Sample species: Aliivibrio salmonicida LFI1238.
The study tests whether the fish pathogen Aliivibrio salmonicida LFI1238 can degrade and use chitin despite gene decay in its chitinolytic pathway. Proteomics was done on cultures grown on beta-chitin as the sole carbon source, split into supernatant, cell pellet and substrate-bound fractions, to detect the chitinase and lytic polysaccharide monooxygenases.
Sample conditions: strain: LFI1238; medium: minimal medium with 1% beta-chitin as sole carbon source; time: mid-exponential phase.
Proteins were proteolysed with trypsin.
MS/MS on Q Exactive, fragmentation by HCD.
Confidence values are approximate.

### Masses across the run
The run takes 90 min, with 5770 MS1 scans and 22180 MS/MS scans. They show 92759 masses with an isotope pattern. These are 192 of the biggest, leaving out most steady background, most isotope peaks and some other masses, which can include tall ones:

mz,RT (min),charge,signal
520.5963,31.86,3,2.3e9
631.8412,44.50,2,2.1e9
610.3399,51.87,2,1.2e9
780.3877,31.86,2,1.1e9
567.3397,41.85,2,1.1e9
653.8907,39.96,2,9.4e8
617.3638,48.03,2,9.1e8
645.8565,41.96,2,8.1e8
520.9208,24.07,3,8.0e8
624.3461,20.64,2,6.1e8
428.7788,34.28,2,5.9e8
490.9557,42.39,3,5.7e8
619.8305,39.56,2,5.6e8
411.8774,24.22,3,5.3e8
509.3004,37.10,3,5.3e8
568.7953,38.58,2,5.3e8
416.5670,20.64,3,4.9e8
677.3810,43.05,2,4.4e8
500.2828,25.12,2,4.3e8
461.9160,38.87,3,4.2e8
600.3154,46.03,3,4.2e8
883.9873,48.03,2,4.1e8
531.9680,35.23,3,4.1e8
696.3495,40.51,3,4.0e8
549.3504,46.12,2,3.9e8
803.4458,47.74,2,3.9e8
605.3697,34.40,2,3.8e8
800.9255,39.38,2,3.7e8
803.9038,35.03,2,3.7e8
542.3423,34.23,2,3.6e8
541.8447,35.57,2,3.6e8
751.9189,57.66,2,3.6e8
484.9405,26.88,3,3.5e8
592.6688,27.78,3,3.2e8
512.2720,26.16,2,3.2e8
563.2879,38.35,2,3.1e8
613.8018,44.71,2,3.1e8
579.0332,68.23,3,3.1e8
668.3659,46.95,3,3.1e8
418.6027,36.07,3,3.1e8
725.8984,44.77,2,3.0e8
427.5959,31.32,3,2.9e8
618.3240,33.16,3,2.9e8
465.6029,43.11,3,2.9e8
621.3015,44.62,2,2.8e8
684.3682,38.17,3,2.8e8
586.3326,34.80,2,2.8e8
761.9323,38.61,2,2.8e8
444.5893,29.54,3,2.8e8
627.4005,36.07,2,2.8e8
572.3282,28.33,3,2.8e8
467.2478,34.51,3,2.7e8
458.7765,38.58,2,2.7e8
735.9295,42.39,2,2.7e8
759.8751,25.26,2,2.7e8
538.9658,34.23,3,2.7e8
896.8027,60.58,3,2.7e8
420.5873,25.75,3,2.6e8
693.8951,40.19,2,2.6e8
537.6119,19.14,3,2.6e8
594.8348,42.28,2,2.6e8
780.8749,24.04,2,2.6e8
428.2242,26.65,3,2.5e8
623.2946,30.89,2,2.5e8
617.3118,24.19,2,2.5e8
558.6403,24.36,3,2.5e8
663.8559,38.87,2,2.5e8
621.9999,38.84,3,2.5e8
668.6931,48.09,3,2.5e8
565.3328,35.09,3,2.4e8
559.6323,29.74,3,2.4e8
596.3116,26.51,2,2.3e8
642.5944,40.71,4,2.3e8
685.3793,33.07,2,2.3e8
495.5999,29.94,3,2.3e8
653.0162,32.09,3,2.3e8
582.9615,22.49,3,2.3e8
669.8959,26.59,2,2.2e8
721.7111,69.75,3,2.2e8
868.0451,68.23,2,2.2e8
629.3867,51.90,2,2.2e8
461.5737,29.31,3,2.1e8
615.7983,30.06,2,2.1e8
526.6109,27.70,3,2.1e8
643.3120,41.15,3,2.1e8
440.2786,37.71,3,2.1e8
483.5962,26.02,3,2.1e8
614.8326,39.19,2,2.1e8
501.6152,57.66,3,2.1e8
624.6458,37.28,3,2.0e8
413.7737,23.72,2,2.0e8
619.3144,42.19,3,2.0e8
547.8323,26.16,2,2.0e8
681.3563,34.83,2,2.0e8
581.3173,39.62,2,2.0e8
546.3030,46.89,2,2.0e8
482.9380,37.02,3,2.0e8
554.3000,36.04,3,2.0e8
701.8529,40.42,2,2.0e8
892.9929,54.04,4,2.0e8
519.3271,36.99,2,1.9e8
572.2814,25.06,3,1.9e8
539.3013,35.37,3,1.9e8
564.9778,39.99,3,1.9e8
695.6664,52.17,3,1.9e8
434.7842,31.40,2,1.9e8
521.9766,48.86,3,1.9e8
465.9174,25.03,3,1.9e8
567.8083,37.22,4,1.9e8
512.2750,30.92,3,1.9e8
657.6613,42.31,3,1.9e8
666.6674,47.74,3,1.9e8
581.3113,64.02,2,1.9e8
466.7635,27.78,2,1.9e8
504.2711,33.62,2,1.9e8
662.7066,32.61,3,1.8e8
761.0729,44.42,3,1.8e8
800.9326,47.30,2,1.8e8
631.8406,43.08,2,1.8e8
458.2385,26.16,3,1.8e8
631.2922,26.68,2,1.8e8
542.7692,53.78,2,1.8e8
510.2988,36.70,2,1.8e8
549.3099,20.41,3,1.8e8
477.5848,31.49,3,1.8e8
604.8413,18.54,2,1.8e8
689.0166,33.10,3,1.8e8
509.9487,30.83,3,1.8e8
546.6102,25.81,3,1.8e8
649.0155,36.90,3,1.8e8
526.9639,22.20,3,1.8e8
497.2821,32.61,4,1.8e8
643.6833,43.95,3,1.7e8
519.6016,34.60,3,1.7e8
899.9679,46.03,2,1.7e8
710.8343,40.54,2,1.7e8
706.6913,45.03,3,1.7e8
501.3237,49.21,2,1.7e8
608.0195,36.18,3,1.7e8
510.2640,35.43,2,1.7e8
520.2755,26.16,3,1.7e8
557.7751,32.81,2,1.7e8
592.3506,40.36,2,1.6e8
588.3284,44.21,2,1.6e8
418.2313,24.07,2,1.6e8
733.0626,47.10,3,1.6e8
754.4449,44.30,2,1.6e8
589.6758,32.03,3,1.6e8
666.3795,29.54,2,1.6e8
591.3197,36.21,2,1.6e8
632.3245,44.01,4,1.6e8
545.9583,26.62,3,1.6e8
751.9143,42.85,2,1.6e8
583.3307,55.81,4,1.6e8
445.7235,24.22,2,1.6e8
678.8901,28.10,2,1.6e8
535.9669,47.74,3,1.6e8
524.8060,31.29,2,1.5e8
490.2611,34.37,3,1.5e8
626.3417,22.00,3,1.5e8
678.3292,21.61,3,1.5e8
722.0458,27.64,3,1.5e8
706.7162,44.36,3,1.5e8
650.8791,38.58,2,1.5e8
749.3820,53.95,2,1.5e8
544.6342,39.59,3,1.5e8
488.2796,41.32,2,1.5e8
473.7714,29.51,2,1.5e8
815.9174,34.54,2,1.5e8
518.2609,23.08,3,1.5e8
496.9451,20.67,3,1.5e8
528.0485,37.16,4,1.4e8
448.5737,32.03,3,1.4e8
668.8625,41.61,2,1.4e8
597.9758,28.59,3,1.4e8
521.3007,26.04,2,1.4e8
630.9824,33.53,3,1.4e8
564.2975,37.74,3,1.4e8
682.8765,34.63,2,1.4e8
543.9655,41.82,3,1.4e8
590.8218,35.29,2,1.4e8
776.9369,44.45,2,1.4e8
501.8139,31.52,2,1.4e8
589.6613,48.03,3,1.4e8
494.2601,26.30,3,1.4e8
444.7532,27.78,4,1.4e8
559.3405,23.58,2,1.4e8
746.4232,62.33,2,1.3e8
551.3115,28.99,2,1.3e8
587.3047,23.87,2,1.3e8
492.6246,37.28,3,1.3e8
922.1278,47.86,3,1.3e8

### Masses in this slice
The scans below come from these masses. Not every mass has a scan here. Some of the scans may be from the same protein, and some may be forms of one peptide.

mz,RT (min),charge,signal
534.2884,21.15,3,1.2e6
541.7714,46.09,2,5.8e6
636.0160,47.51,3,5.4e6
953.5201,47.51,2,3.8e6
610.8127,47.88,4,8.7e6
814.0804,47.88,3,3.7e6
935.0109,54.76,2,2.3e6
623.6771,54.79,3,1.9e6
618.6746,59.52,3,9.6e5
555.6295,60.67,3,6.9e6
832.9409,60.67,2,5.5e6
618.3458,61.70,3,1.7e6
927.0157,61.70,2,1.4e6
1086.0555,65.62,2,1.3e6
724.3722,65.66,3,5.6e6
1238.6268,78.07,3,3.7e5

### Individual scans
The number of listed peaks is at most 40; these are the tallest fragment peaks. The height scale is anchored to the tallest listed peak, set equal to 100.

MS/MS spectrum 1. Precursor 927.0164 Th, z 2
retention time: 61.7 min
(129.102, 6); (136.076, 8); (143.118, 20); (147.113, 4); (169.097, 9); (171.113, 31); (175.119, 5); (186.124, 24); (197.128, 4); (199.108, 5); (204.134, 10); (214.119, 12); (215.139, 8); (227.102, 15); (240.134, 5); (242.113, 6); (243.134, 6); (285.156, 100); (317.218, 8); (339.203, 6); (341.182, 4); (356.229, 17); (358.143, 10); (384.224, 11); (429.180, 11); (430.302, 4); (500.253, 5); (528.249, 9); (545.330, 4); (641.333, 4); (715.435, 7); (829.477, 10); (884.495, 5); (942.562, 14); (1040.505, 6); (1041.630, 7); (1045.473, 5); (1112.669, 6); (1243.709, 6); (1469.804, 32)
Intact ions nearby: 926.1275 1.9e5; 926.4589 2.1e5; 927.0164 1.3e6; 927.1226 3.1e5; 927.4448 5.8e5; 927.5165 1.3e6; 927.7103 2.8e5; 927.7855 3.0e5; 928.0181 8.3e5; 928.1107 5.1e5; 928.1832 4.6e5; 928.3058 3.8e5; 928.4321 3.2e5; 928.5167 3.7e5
Peak labels: 285.156 (b3), 1469.804 (y14), 171.113 (b2), 186.124 (y2-H2O), 143.118 (a2), 356.229 (a4), 227.102 (int PE), 942.562 (y9), 214.119 (int VN), 429.180 (int PEMA), 384.224 (b4), 829.477 (y8), 358.143 (int PEM), 204.134 (y2), 528.249 (int PEMAV), 317.218 (y3), 1041.630 (y10), 715.435 (y7), 1112.669 (y11), 129.102 (y1-H2O), 1243.709 (y12), 199.108 (int PE-CO), 197.128 (int VP), 430.302 (y4), 641.333 (int PEMAVL), 147.113 (y1), 545.330 (y5)
Sequences that fit:
1. AVNVPEMAVLNGLDILGK 0.99

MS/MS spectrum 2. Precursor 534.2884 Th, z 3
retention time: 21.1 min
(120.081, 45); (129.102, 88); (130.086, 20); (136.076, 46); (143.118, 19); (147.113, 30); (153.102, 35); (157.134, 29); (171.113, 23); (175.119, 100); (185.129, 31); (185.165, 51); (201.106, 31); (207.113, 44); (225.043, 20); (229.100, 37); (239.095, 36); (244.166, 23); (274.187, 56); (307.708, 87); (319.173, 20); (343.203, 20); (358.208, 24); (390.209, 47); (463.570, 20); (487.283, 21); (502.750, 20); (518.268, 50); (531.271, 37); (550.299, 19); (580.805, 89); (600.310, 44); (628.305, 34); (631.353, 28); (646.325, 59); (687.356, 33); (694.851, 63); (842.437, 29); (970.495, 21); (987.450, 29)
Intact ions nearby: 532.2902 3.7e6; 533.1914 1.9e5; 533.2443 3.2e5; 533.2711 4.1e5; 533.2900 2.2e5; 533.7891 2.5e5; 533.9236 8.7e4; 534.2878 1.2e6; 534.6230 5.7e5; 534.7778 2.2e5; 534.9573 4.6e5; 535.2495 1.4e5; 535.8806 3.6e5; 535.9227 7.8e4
Peak labels: 175.119 (y1), 518.268 (y5), 390.209 (y4), 600.310 (b5), 842.437 (b7), 631.353 (y6), 970.495 (b8), 319.173 (y3)
Sequences that fit:
1. LSRQDLEQLQAGSR 0.90

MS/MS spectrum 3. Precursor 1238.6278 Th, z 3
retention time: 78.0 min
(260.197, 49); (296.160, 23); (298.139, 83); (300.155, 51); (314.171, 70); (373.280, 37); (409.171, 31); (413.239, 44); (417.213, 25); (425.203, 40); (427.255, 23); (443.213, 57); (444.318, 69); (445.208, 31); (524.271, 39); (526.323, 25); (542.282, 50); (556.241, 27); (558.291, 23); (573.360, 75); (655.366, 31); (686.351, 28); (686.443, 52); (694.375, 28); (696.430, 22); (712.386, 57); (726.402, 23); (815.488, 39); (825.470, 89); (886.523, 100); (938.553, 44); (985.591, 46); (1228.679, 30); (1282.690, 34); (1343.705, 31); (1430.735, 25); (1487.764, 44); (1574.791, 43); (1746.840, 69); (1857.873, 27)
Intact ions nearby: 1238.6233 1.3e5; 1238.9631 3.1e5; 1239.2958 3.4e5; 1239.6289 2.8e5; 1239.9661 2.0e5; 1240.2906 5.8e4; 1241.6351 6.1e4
Peak labels: 886.523 (y8), 825.470 (b8), 298.139 (int PEA), 573.360 (y5), 314.171 (b3), 1746.840 (y17), 444.318 (y4), 443.213 (b4), 712.386 (b7), 686.443 (y6), 300.155 (int AEV), 542.282 (b5), 260.197 (y2), 985.591 (y9), 413.239 (int LAEV), 1487.764 (y14), 938.553 (b9), 1574.791 (y15), 425.203 (b4-H2O), 815.488 (y7), 524.271 (b5-H2O), 373.280 (y3), 1282.690 (b12), 1343.705 (y12), 445.208 (int PEAF), 655.366 (b6), 1228.679 (y11), 686.351 (int PEAFLQ), 694.375 (b7-H2O), 1857.873 (y18-NH3), 1430.735 (y13), 558.291 (int PEAFL), 427.255 (int IEAL), 296.160 (b3-H2O)
Sequences that fit:
1. ELAEVLGLLSQEPEAFLQGDSGSDNEVAEIEALIK 0.99

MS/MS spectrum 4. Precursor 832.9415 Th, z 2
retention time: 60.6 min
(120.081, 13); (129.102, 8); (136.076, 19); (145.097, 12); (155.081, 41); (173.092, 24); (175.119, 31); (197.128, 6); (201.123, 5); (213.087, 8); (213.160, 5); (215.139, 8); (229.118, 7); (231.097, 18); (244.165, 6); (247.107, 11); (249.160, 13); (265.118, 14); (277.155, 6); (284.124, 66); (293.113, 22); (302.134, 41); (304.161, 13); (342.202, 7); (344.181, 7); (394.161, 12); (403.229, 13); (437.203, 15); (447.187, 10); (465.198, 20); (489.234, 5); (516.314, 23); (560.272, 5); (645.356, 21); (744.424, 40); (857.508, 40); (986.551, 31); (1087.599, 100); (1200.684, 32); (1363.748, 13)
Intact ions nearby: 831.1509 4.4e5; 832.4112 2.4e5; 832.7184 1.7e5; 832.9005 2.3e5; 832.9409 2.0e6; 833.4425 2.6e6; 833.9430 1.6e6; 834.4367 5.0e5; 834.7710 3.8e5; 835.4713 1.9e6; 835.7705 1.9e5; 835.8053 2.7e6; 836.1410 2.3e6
Peak labels: 1087.599 (y9), 284.124 (b3-H2O), 155.081 (b2-H2O), 302.134 (b3), 744.424 (y6), 857.508 (y7), 1200.684 (y10), 175.119 (y1), 986.551 (y8), 173.092 (b2), 516.314 (y4), 293.113 (int EY), 645.356 (y5), 465.198 (b4), 136.076 (imm. Y), 231.097 (int TE), 437.203 (a4), 265.118 (int EY-CO), 249.160 (int YI-CO), 304.161 (y2), 1363.748 (y11), 403.229 (y3), 145.097 (a2), 394.161 (int TEY), 447.187 (b4-H2O), 213.087 (int TE-H2O), 215.139 (int IT), 344.181 (int ITE), 342.202 (int EIV), 229.118 (int VE), 277.155 (int YI), 197.128 (int IT-H2O), 201.123 (int VE-CO), 560.272 (b5-H2O), 213.160 (int IV)
Sequences that fit:
1. ATEYITEIVELVER 0.99

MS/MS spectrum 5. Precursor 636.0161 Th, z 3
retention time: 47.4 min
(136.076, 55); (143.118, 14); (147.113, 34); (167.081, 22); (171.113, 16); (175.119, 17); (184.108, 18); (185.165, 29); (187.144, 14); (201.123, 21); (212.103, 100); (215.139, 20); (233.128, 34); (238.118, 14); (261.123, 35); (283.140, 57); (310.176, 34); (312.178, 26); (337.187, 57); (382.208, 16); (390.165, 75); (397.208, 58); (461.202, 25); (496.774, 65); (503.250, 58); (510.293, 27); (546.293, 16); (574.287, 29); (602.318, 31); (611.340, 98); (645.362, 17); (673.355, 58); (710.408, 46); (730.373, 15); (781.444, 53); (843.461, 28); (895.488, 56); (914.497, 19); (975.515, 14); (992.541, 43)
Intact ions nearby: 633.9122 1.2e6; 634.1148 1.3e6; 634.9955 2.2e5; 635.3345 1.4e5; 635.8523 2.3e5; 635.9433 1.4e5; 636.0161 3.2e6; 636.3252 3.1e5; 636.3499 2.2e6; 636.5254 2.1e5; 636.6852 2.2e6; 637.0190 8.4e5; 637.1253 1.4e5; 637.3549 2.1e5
Peak labels: 212.103 (int PN), 611.340 (y5), 390.165 (int PYE), 496.774 (y9 2+), 673.355 (b6), 397.208 (y3), 503.250 (int PYEL), 283.140 (int APN), 895.488 (y8), 136.076 (imm. Y), 781.444 (y7), 710.408 (y6), 992.541 (y9), 261.123 (int PY), 147.113 (y1), 310.176 (y2), 233.128 (int PY-CO), 602.318 (int PYELV), 574.287 (b5), 843.461 (b8), 510.293 (y4), 461.202 (b4), 201.123 (int VT), 215.139 (int TL), 914.497 (b9), 184.108 (int PN-CO), 645.362 (a6), 546.293 (a5), 171.113 (int IG), 382.208 (int PNAV), 143.118 (int IG-CO), 975.515 (y9-NH3), 187.144 (int TL-CO)
Sequences that fit:
1. APYELVIGAPNAVTLSYK 0.99

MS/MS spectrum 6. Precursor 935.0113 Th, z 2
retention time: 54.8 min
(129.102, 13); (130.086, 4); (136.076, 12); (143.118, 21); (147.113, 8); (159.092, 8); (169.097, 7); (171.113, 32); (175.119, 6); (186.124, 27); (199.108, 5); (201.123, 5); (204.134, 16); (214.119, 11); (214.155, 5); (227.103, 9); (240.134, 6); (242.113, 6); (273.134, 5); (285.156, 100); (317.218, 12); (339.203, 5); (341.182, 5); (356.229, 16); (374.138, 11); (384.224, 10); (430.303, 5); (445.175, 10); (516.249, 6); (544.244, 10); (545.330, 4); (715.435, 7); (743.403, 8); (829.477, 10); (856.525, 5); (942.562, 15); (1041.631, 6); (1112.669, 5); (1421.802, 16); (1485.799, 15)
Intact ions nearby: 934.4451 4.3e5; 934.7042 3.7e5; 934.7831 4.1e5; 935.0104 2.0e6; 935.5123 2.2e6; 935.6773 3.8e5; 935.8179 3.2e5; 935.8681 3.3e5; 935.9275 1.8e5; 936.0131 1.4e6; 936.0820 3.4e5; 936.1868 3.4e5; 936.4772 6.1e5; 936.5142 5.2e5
Compared with scan 1, the neutral mass is about 15.99 Da heavier. Recurring here: that scan's y3, y4, y5, y7, y8, y9, y10 and y11. Shifted by that mass: that scan's y14 to 1485.799.
Peak labels: 285.156 (b3), 171.113 (b2), 186.124 (y2-H2O), 143.118 (a2), 356.229 (a4), 204.134 (y2), 1421.802 (y14-CH4SO), 942.562 (y9), 1485.799 (y14), 129.102 (y1-H2O), 317.218 (y3), 374.138 (int PEM[Oxidation]), 214.119 (int VN), 445.175 (int PEM[Oxidation]A), 544.244 (int PEM[Oxidation]AV), 829.477 (y8), 384.224 (b4), 227.103 (int PE), 743.403 (y14 2+), 147.113 (y1), 715.435 (y7), 1041.631 (y10), 1112.669 (y11), 430.303 (y4), 199.108 (int PE-CO), 130.086 (y1-NH3), 545.330 (y5)
Sequences that fit:
1. AVNVPEM[Oxidation]AVLNGLDILGK 0.99

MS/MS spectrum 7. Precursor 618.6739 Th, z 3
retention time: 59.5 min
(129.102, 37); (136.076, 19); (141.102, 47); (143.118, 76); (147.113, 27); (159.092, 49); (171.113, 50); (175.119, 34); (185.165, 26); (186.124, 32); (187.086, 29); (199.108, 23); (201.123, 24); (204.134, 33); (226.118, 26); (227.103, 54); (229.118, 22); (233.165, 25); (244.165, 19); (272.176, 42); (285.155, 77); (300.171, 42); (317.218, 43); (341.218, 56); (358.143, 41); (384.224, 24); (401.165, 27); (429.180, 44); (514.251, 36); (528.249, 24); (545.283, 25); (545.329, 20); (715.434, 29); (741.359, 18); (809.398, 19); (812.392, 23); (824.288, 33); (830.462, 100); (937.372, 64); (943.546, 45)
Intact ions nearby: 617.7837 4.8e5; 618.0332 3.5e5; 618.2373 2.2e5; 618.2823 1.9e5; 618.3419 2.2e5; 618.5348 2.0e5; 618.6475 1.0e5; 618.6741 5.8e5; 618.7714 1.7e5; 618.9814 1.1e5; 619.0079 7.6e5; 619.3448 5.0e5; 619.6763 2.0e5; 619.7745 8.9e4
Relative to scan 1, the neutral mass is about 0.98 Da heavier. Shared peaks include scan 1's b2, b3, b4, y1, y2, y3, y5 and y7. Moved by the same mass: scan 1's y8 to 830.462, y9 to 943.546.
Peak labels: 830.462 (y8), 285.155 (b3), 143.118 (a2), 171.113 (b2), 943.546 (y9), 429.180 (int PEMA), 317.218 (y3), 358.143 (int PEM), 129.102 (y1-H2O), 204.134 (y2), 186.124 (y2-H2O), 715.434 (y7), 401.165 (int N[Deamidated]GLD), 147.113 (y1), 528.249 (int PEMAV), 384.224 (b4), 812.392 (b8), 545.329 (y5), 741.359 (b7)
Sequences that fit:
1. AVNVPEMAVLN[Deamidated]GLDILGK 0.99

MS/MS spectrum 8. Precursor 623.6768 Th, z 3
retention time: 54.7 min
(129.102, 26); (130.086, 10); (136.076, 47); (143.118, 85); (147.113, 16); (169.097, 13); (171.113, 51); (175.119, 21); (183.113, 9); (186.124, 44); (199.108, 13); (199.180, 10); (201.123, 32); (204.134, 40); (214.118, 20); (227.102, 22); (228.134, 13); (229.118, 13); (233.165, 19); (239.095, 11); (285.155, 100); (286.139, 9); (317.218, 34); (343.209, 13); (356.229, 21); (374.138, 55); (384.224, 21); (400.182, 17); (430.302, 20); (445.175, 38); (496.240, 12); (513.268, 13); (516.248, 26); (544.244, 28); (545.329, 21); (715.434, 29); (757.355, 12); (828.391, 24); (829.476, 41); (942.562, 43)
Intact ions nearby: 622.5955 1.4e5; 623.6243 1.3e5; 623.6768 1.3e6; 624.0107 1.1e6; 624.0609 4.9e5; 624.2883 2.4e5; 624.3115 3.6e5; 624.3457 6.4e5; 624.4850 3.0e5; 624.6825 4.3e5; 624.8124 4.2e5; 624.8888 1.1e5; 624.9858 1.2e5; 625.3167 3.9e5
Same neutral mass as scan 6, in a different charge state and at about the same time. Recurring here: that scan's y1, y2, y3, y4, y5, y7, y8 and y9.
Peak labels: 285.155 (b3), 143.118 (a2), 374.138 (int PEM[Oxidation]), 171.113 (b2), 186.124 (y2-H2O), 942.562 (y9), 829.476 (y8), 204.134 (y2), 445.175 (int PEM[Oxidation]A), 317.218 (y3), 201.123 (int LD-CO), 715.434 (y7), 544.244 (int PEM[Oxidation]AV), 129.102 (y1-H2O), 828.391 (b8), 227.102 (int PE), 356.229 (a4), 384.224 (b4), 545.329 (y5), 430.302 (y4), 214.118 (int VN), 400.182 (int NGLD), 147.113 (y1), 229.118 (int LD), 199.108 (int PE-CO), 228.134 (int LN), 757.355 (b7), 130.086 (y1-NH3), 286.139 (int GLD)
Sequences that fit:
1. AVNVPEM[Oxidation]AVLNGLDILGK 0.99

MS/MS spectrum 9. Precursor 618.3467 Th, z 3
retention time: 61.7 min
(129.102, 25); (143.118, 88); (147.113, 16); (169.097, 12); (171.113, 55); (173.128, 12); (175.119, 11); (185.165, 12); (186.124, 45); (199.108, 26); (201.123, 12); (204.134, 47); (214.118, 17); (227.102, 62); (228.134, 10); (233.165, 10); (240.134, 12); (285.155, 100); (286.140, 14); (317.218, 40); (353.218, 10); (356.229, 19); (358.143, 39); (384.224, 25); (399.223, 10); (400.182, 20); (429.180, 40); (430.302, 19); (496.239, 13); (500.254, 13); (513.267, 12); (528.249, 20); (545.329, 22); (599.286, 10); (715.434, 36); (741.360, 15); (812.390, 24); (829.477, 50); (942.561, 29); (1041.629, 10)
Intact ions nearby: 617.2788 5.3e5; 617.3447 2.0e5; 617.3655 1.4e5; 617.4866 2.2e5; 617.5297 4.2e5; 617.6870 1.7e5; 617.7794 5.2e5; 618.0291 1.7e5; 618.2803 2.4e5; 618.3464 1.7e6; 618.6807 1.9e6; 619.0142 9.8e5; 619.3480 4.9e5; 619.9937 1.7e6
The same neutral mass as scan 1, in a different charge state and at about the same time. The peaks in common include that scan's y2, y3, y4, y5, y7, y8, y9 and y10.
Peak labels: 285.155 (b3), 143.118 (a2), 227.102 (int PE), 171.113 (b2), 829.477 (y8), 204.134 (y2), 186.124 (y2-H2O), 317.218 (y3), 429.180 (int PEMA), 358.143 (int PEM), 715.434 (y7), 942.561 (y9), 199.108 (int PE-CO), 129.102 (y1-H2O), 384.224 (b4), 812.390 (b8), 545.329 (y5), 400.182 (int NGLD), 528.249 (int PEMAV), 356.229 (a4), 430.302 (y4), 214.118 (int VN), 147.113 (y1), 741.360 (b7), 286.140 (int GLD), 228.134 (int LN), 1041.629 (y10), 399.223 (int GLDI)
Sequences that fit:
1. AVNVPEMAVLNGLDILGK 0.99

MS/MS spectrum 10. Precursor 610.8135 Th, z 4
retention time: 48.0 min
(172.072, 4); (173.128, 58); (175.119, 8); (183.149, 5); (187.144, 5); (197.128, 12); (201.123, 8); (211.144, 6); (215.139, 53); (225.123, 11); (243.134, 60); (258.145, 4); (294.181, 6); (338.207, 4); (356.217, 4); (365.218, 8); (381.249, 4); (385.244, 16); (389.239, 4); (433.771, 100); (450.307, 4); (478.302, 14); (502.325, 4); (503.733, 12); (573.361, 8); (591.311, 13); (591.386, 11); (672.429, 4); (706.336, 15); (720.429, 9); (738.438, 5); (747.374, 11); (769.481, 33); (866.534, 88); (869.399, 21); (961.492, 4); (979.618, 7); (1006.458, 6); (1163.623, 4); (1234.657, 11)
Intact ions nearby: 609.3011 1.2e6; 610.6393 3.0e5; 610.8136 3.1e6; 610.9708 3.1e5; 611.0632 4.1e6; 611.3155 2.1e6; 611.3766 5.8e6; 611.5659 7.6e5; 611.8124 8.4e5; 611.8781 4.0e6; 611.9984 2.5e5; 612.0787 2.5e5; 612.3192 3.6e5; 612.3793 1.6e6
Peak labels: 173.128 (a2), 869.399 (y7), 706.336 (y6), 591.311 (y5), 503.733 (y8 2+), 747.374 (y19 3+), 201.123 (b2), 175.119 (y1), 1006.458 (y8), 961.492 (y16 2+), 258.145 (b3)
Sequences that fit:
1. SLGNFFTIRDVLAHYDSETVR 0.90

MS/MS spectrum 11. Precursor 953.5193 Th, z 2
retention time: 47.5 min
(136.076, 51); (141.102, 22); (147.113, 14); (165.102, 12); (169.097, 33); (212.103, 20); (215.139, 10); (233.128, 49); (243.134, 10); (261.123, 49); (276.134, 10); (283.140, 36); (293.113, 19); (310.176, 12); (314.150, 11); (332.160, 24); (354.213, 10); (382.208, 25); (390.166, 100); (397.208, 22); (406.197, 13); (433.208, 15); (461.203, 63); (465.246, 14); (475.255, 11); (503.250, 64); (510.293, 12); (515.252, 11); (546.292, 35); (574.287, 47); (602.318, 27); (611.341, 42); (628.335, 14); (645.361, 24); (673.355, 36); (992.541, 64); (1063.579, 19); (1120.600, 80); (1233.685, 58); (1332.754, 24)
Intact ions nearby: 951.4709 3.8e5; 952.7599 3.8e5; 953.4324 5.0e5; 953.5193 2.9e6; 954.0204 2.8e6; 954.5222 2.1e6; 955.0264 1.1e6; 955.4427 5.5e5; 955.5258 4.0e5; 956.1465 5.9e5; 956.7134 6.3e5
The same neutral mass as scan 5, at another charge and at about the same time. Shared peaks include that scan's b5, b6, y1, y2, y3, y4, y5 and y9.
Peak labels: 390.166 (int PYE), 1120.600 (y11), 503.250 (int PYEL), 992.541 (y9), 461.203 (b4), 1233.685 (y12), 136.076 (imm. Y), 261.123 (int PY), 233.128 (int PY-CO), 574.287 (b5), 611.341 (y5), 283.140 (int APN), 673.355 (b6), 546.292 (a5), 169.097 (b2), 602.318 (int PYELV), 382.208 (int PNAV), 332.160 (b3), 645.361 (a6), 1332.754 (y13), 141.102 (a2), 397.208 (y3), 212.103 (int PN), 1063.579 (y10), 293.113 (int YE), 433.208 (a4), 147.113 (y1), 406.197 (int YEL), 310.176 (y2), 510.293 (y4), 314.150 (b3-H2O), 215.139 (int TL), 243.134 (int EL)
Sequences that fit:
1. APYELVIGAPNAVTLSYK 0.99

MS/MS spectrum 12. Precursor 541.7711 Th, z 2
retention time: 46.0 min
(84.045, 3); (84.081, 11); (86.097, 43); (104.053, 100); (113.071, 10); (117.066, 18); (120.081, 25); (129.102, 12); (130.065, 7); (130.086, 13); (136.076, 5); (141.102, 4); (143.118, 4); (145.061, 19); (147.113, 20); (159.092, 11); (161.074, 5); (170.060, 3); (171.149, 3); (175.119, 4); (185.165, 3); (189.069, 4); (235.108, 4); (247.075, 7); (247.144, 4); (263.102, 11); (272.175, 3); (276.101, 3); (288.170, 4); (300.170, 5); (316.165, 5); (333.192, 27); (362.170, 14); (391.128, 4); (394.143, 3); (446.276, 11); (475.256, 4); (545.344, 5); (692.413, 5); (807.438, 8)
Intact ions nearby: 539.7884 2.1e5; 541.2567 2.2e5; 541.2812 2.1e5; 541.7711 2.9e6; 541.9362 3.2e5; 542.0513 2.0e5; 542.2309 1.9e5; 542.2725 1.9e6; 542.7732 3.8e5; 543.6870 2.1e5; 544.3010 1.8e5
Peak labels: 104.053 (imm. M), 86.097 (imm. L/I), 333.192 (y2), 120.081 (imm. F), 147.113 (y1), 145.061 (b2), 117.066 (a2), 362.170 (int DFV), 130.086 (y1-NH3), 129.102 (y1-H2O), 84.081 (imm. K-NH3), 446.276 (y3), 263.102 (int DF), 159.092 (imm. W), 807.438 (y6), 247.075 (int MD), 692.413 (y5), 161.074 (int GM-CO), 300.170 (int LW), 316.165 (y2-NH3), 545.344 (y4), 247.144 (int FV), 235.108 (int DF-CO), 475.256 (int DFVL), 189.069 (int GM), 391.128 (b4), 394.143 (int MDF), 272.175 (int LW-CO), 276.101 (b3)
Sequences that fit:
1. SGMDFVLWK 0.99

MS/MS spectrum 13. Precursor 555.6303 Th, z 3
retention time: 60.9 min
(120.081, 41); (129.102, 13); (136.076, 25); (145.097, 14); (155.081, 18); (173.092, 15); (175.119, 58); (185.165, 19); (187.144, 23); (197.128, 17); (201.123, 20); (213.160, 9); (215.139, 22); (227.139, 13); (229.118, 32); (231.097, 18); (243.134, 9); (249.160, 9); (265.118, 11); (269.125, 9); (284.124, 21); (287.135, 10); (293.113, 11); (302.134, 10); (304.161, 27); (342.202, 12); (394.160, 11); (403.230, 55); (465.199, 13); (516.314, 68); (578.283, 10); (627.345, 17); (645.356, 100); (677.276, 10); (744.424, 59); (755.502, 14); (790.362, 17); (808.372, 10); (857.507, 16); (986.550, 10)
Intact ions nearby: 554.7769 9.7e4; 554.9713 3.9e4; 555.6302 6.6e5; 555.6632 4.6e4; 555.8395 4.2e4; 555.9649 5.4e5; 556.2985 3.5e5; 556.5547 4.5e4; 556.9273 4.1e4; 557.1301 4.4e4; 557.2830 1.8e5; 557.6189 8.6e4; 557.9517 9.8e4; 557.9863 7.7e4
Same neutral mass as scan 4, at another charge and at about the same time. Shared peaks include that scan's y1, y2, y3, y4, y5, y6, y7 and y8.
Peak labels: 645.356 (y5), 516.314 (y4), 744.424 (y6), 175.119 (y1), 403.230 (y3), 229.118 (int VE), 304.161 (y2), 136.076 (imm. Y), 187.144 (int IT-CO), 215.139 (int IT), 284.124 (b3-H2O), 201.123 (int VE-CO), 185.165 (int IV-CO), 231.097 (int TE), 155.081 (b2-H2O), 790.362 (b7-H2O), 627.345 (y5-H2O), 197.128 (int IT-H2O), 857.507 (y7), 173.092 (b2), 145.097 (a2), 465.199 (b4), 342.202 (int EIV), 394.160 (int TEY), 265.118 (int EY-CO), 293.113 (int EY), 578.283 (b5), 287.135 (y2-NH3), 986.550 (y8), 302.134 (b3), 808.372 (b7), 213.160 (int IV), 243.134 (int EI)
Sequences that fit:
1. ATEYITEIVELVER 0.99

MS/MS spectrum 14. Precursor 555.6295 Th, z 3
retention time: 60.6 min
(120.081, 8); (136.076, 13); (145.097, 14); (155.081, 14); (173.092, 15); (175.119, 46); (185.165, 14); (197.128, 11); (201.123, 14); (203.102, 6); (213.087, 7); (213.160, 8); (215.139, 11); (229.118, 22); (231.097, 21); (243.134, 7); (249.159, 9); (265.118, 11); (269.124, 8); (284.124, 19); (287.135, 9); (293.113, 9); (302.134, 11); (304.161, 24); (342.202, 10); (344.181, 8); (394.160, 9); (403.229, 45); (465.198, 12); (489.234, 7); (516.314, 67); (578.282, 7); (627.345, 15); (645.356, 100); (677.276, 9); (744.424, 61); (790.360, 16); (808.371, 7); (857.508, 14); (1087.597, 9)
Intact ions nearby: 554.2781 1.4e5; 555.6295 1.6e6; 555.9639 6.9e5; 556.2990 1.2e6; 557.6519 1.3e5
Same neutral mass as scan 4, in a different charge state and at about the same time. Shared peaks include scan 4's y1, y2, y3, y4, y5, y6, y7 and y9.
Peak labels: 645.356 (y5), 516.314 (y4), 744.424 (y6), 175.119 (y1), 403.229 (y3), 304.161 (y2), 229.118 (int VE), 231.097 (int TE), 284.124 (b3-H2O), 790.360 (b7-H2O), 627.345 (y5-H2O), 173.092 (b2), 201.123 (int VE-CO), 155.081 (b2-H2O), 857.508 (y7), 145.097 (a2), 185.165 (int IV-CO), 136.076 (imm. Y), 465.198 (b4), 302.134 (b3), 265.118 (int EY-CO), 215.139 (int IT), 197.128 (int IT-H2O), 342.202 (int EIV), 293.113 (int EY), 287.135 (y2-NH3), 394.160 (int TEY), 1087.597 (y9), 344.181 (int ITE), 213.160 (int IV), 243.134 (int EI), 808.371 (b7), 213.087 (int TE-H2O), 578.282 (b5), 203.102 (int TE-CO)
Sequences that fit:
1. ATEYITEIVELVER 0.99

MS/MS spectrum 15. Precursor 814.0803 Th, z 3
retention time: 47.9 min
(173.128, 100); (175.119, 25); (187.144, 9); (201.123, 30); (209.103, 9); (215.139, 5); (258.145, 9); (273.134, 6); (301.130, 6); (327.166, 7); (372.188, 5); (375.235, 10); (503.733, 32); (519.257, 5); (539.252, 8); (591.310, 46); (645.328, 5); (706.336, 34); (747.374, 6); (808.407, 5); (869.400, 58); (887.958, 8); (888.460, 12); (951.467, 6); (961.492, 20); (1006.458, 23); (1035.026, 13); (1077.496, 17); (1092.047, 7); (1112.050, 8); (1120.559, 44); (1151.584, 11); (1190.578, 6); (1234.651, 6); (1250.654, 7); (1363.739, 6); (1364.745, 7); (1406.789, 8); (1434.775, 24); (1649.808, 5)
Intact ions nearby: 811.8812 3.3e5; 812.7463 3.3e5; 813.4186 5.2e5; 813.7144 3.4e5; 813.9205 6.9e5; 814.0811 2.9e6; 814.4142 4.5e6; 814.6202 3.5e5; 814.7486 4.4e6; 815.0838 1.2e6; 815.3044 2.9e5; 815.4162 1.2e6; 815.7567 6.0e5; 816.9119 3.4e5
The same neutral mass as scan 10, in a different charge state and at about the same time. Shared peaks include scan 10's y1, y5, y6, y7, y8, y8 2+, y16 2+ and y19 3+.
Peak labels: 173.128 (a2), 869.400 (y7), 591.310 (y5), 1120.559 (y19 2+), 706.336 (y6), 503.733 (y8 2+), 201.123 (b2), 175.119 (y1), 1434.775 (b13), 1006.458 (y8), 961.492 (y16 2+), 1077.496 (y9), 1035.026 (y17 2+), 888.460 (y15 2+ isotope), 1151.584 (b10), 375.235 (y3), 258.145 (b3), 187.144 (int TI-CO), 209.103 (int AH), 887.958 (y15 2+), 539.252 (y9 2+), 1112.050 (y19-NH3 2+), 1092.047 (y18 2+), 1250.654 (b11), 1364.745 (b12 isotope), 1363.739 (b12), 747.374 (y19 3+), 1190.578 (y10), 273.134 (int HY-CO), 301.130 (int HY), 808.407 (parent-NH3 3+), 215.139 (int TI), 519.257 (b5), 372.188 (b4), 645.328 (y11 2+)
Sequences that fit:
1. SLGNFFTIRDVLAHYDSETVR 0.99

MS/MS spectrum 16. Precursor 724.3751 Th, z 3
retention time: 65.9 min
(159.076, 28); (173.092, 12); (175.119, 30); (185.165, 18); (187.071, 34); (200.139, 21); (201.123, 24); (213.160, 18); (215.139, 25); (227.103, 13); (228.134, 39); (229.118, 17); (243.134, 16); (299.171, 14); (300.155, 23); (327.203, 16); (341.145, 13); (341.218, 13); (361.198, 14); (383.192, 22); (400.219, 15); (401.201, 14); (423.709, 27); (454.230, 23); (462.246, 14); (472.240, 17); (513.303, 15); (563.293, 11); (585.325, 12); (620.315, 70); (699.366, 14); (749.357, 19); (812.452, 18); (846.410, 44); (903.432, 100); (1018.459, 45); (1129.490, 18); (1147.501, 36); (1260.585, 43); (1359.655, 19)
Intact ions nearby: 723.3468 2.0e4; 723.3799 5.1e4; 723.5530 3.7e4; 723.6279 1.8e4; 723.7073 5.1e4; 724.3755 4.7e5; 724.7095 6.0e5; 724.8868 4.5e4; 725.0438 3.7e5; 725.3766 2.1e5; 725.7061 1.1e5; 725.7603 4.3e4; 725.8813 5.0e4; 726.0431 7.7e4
Peak labels: 903.432 (y8), 620.315 (y5), 1018.459 (y9), 846.410 (y7), 1260.585 (y11), 228.134 (int LN), 1147.501 (y10), 187.071 (b2), 175.119 (y1), 159.076 (a2), 423.709 (y7 2+), 215.139 (int IT), 454.230 (b5-H2O), 300.155 (b3), 383.192 (b4-H2O), 200.139 (int LN-CO), 749.357 (y6), 1359.655 (y12), 812.452 (b8), 1129.490 (y10-H2O), 213.160 (int IV), 185.165 (int IV-CO), 472.240 (b5), 327.203 (int NIV), 243.134 (int LE), 400.219 (int TALN), 462.246 (y3), 401.201 (b4), 361.198 (y2), 699.366 (b7), 299.171 (int ALN), 227.103 (int PE), 341.218 (int LNI), 341.145 (int GPEG), 585.325 (b6), 173.092 (int TA), 563.293 (y4)
Sequences that fit:
1. DAITALNIVLEDGPEGTTWR 0.90

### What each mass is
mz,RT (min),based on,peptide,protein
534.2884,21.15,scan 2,LSRQDLEQLQAGSR,cysS
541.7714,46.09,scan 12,SGMDFVLWK,cysS
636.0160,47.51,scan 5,APYELVIGAPNAVTLSYK,Membrane protein (B6EGY6)
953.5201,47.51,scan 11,APYELVIGAPNAVTLSYK,Membrane protein (B6EGY6)
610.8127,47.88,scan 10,SLGNFFTIRDVLAHYDSETVR,cysS
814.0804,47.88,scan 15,SLGNFFTIRDVLAHYDSETVR,cysS
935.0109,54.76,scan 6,AVNVPEM[Oxidation]AVLNGLDILGK,Membrane protein (B6EGY6)
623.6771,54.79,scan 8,AVNVPEM[Oxidation]AVLNGLDILGK,Membrane protein (B6EGY6)
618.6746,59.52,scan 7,AVNVPEMAVLN[Deamidated]GLDILGK,Membrane protein (B6EGY6)
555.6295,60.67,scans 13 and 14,ATEYITEIVELVER,cysS
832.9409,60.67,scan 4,ATEYITEIVELVER,cysS
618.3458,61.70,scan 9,AVNVPEMAVLNGLDILGK,Membrane protein (B6EGY6)
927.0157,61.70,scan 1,AVNVPEMAVLNGLDILGK,Membrane protein (B6EGY6)
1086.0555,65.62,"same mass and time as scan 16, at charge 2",DAITALNIVLEDGPEGTTWR,cysS
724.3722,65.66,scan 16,DAITALNIVLEDGPEGTTWR,cysS
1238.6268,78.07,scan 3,ELAEVLGLLSQEPEAFLQGDSGSDNEVAEIEALIK,cysS

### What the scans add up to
- Scans 1, 5, 6, 7, 8, 9 and 11: 2 peptides of Membrane protein (VSAL_I0728, B6EGY6). These scans cover residues 72-89 and 258-275 of its 296 residues.
- Scans 2, 3, 4, 10, 12, 13, 14, 15 and 16: 6 peptides of Cysteine--tRNA ligase (cysS, B6EH43). These scans cover residues 114-127, 155-168, 179-187, 272-292, 388-422 and 441-460 of its 462 residues.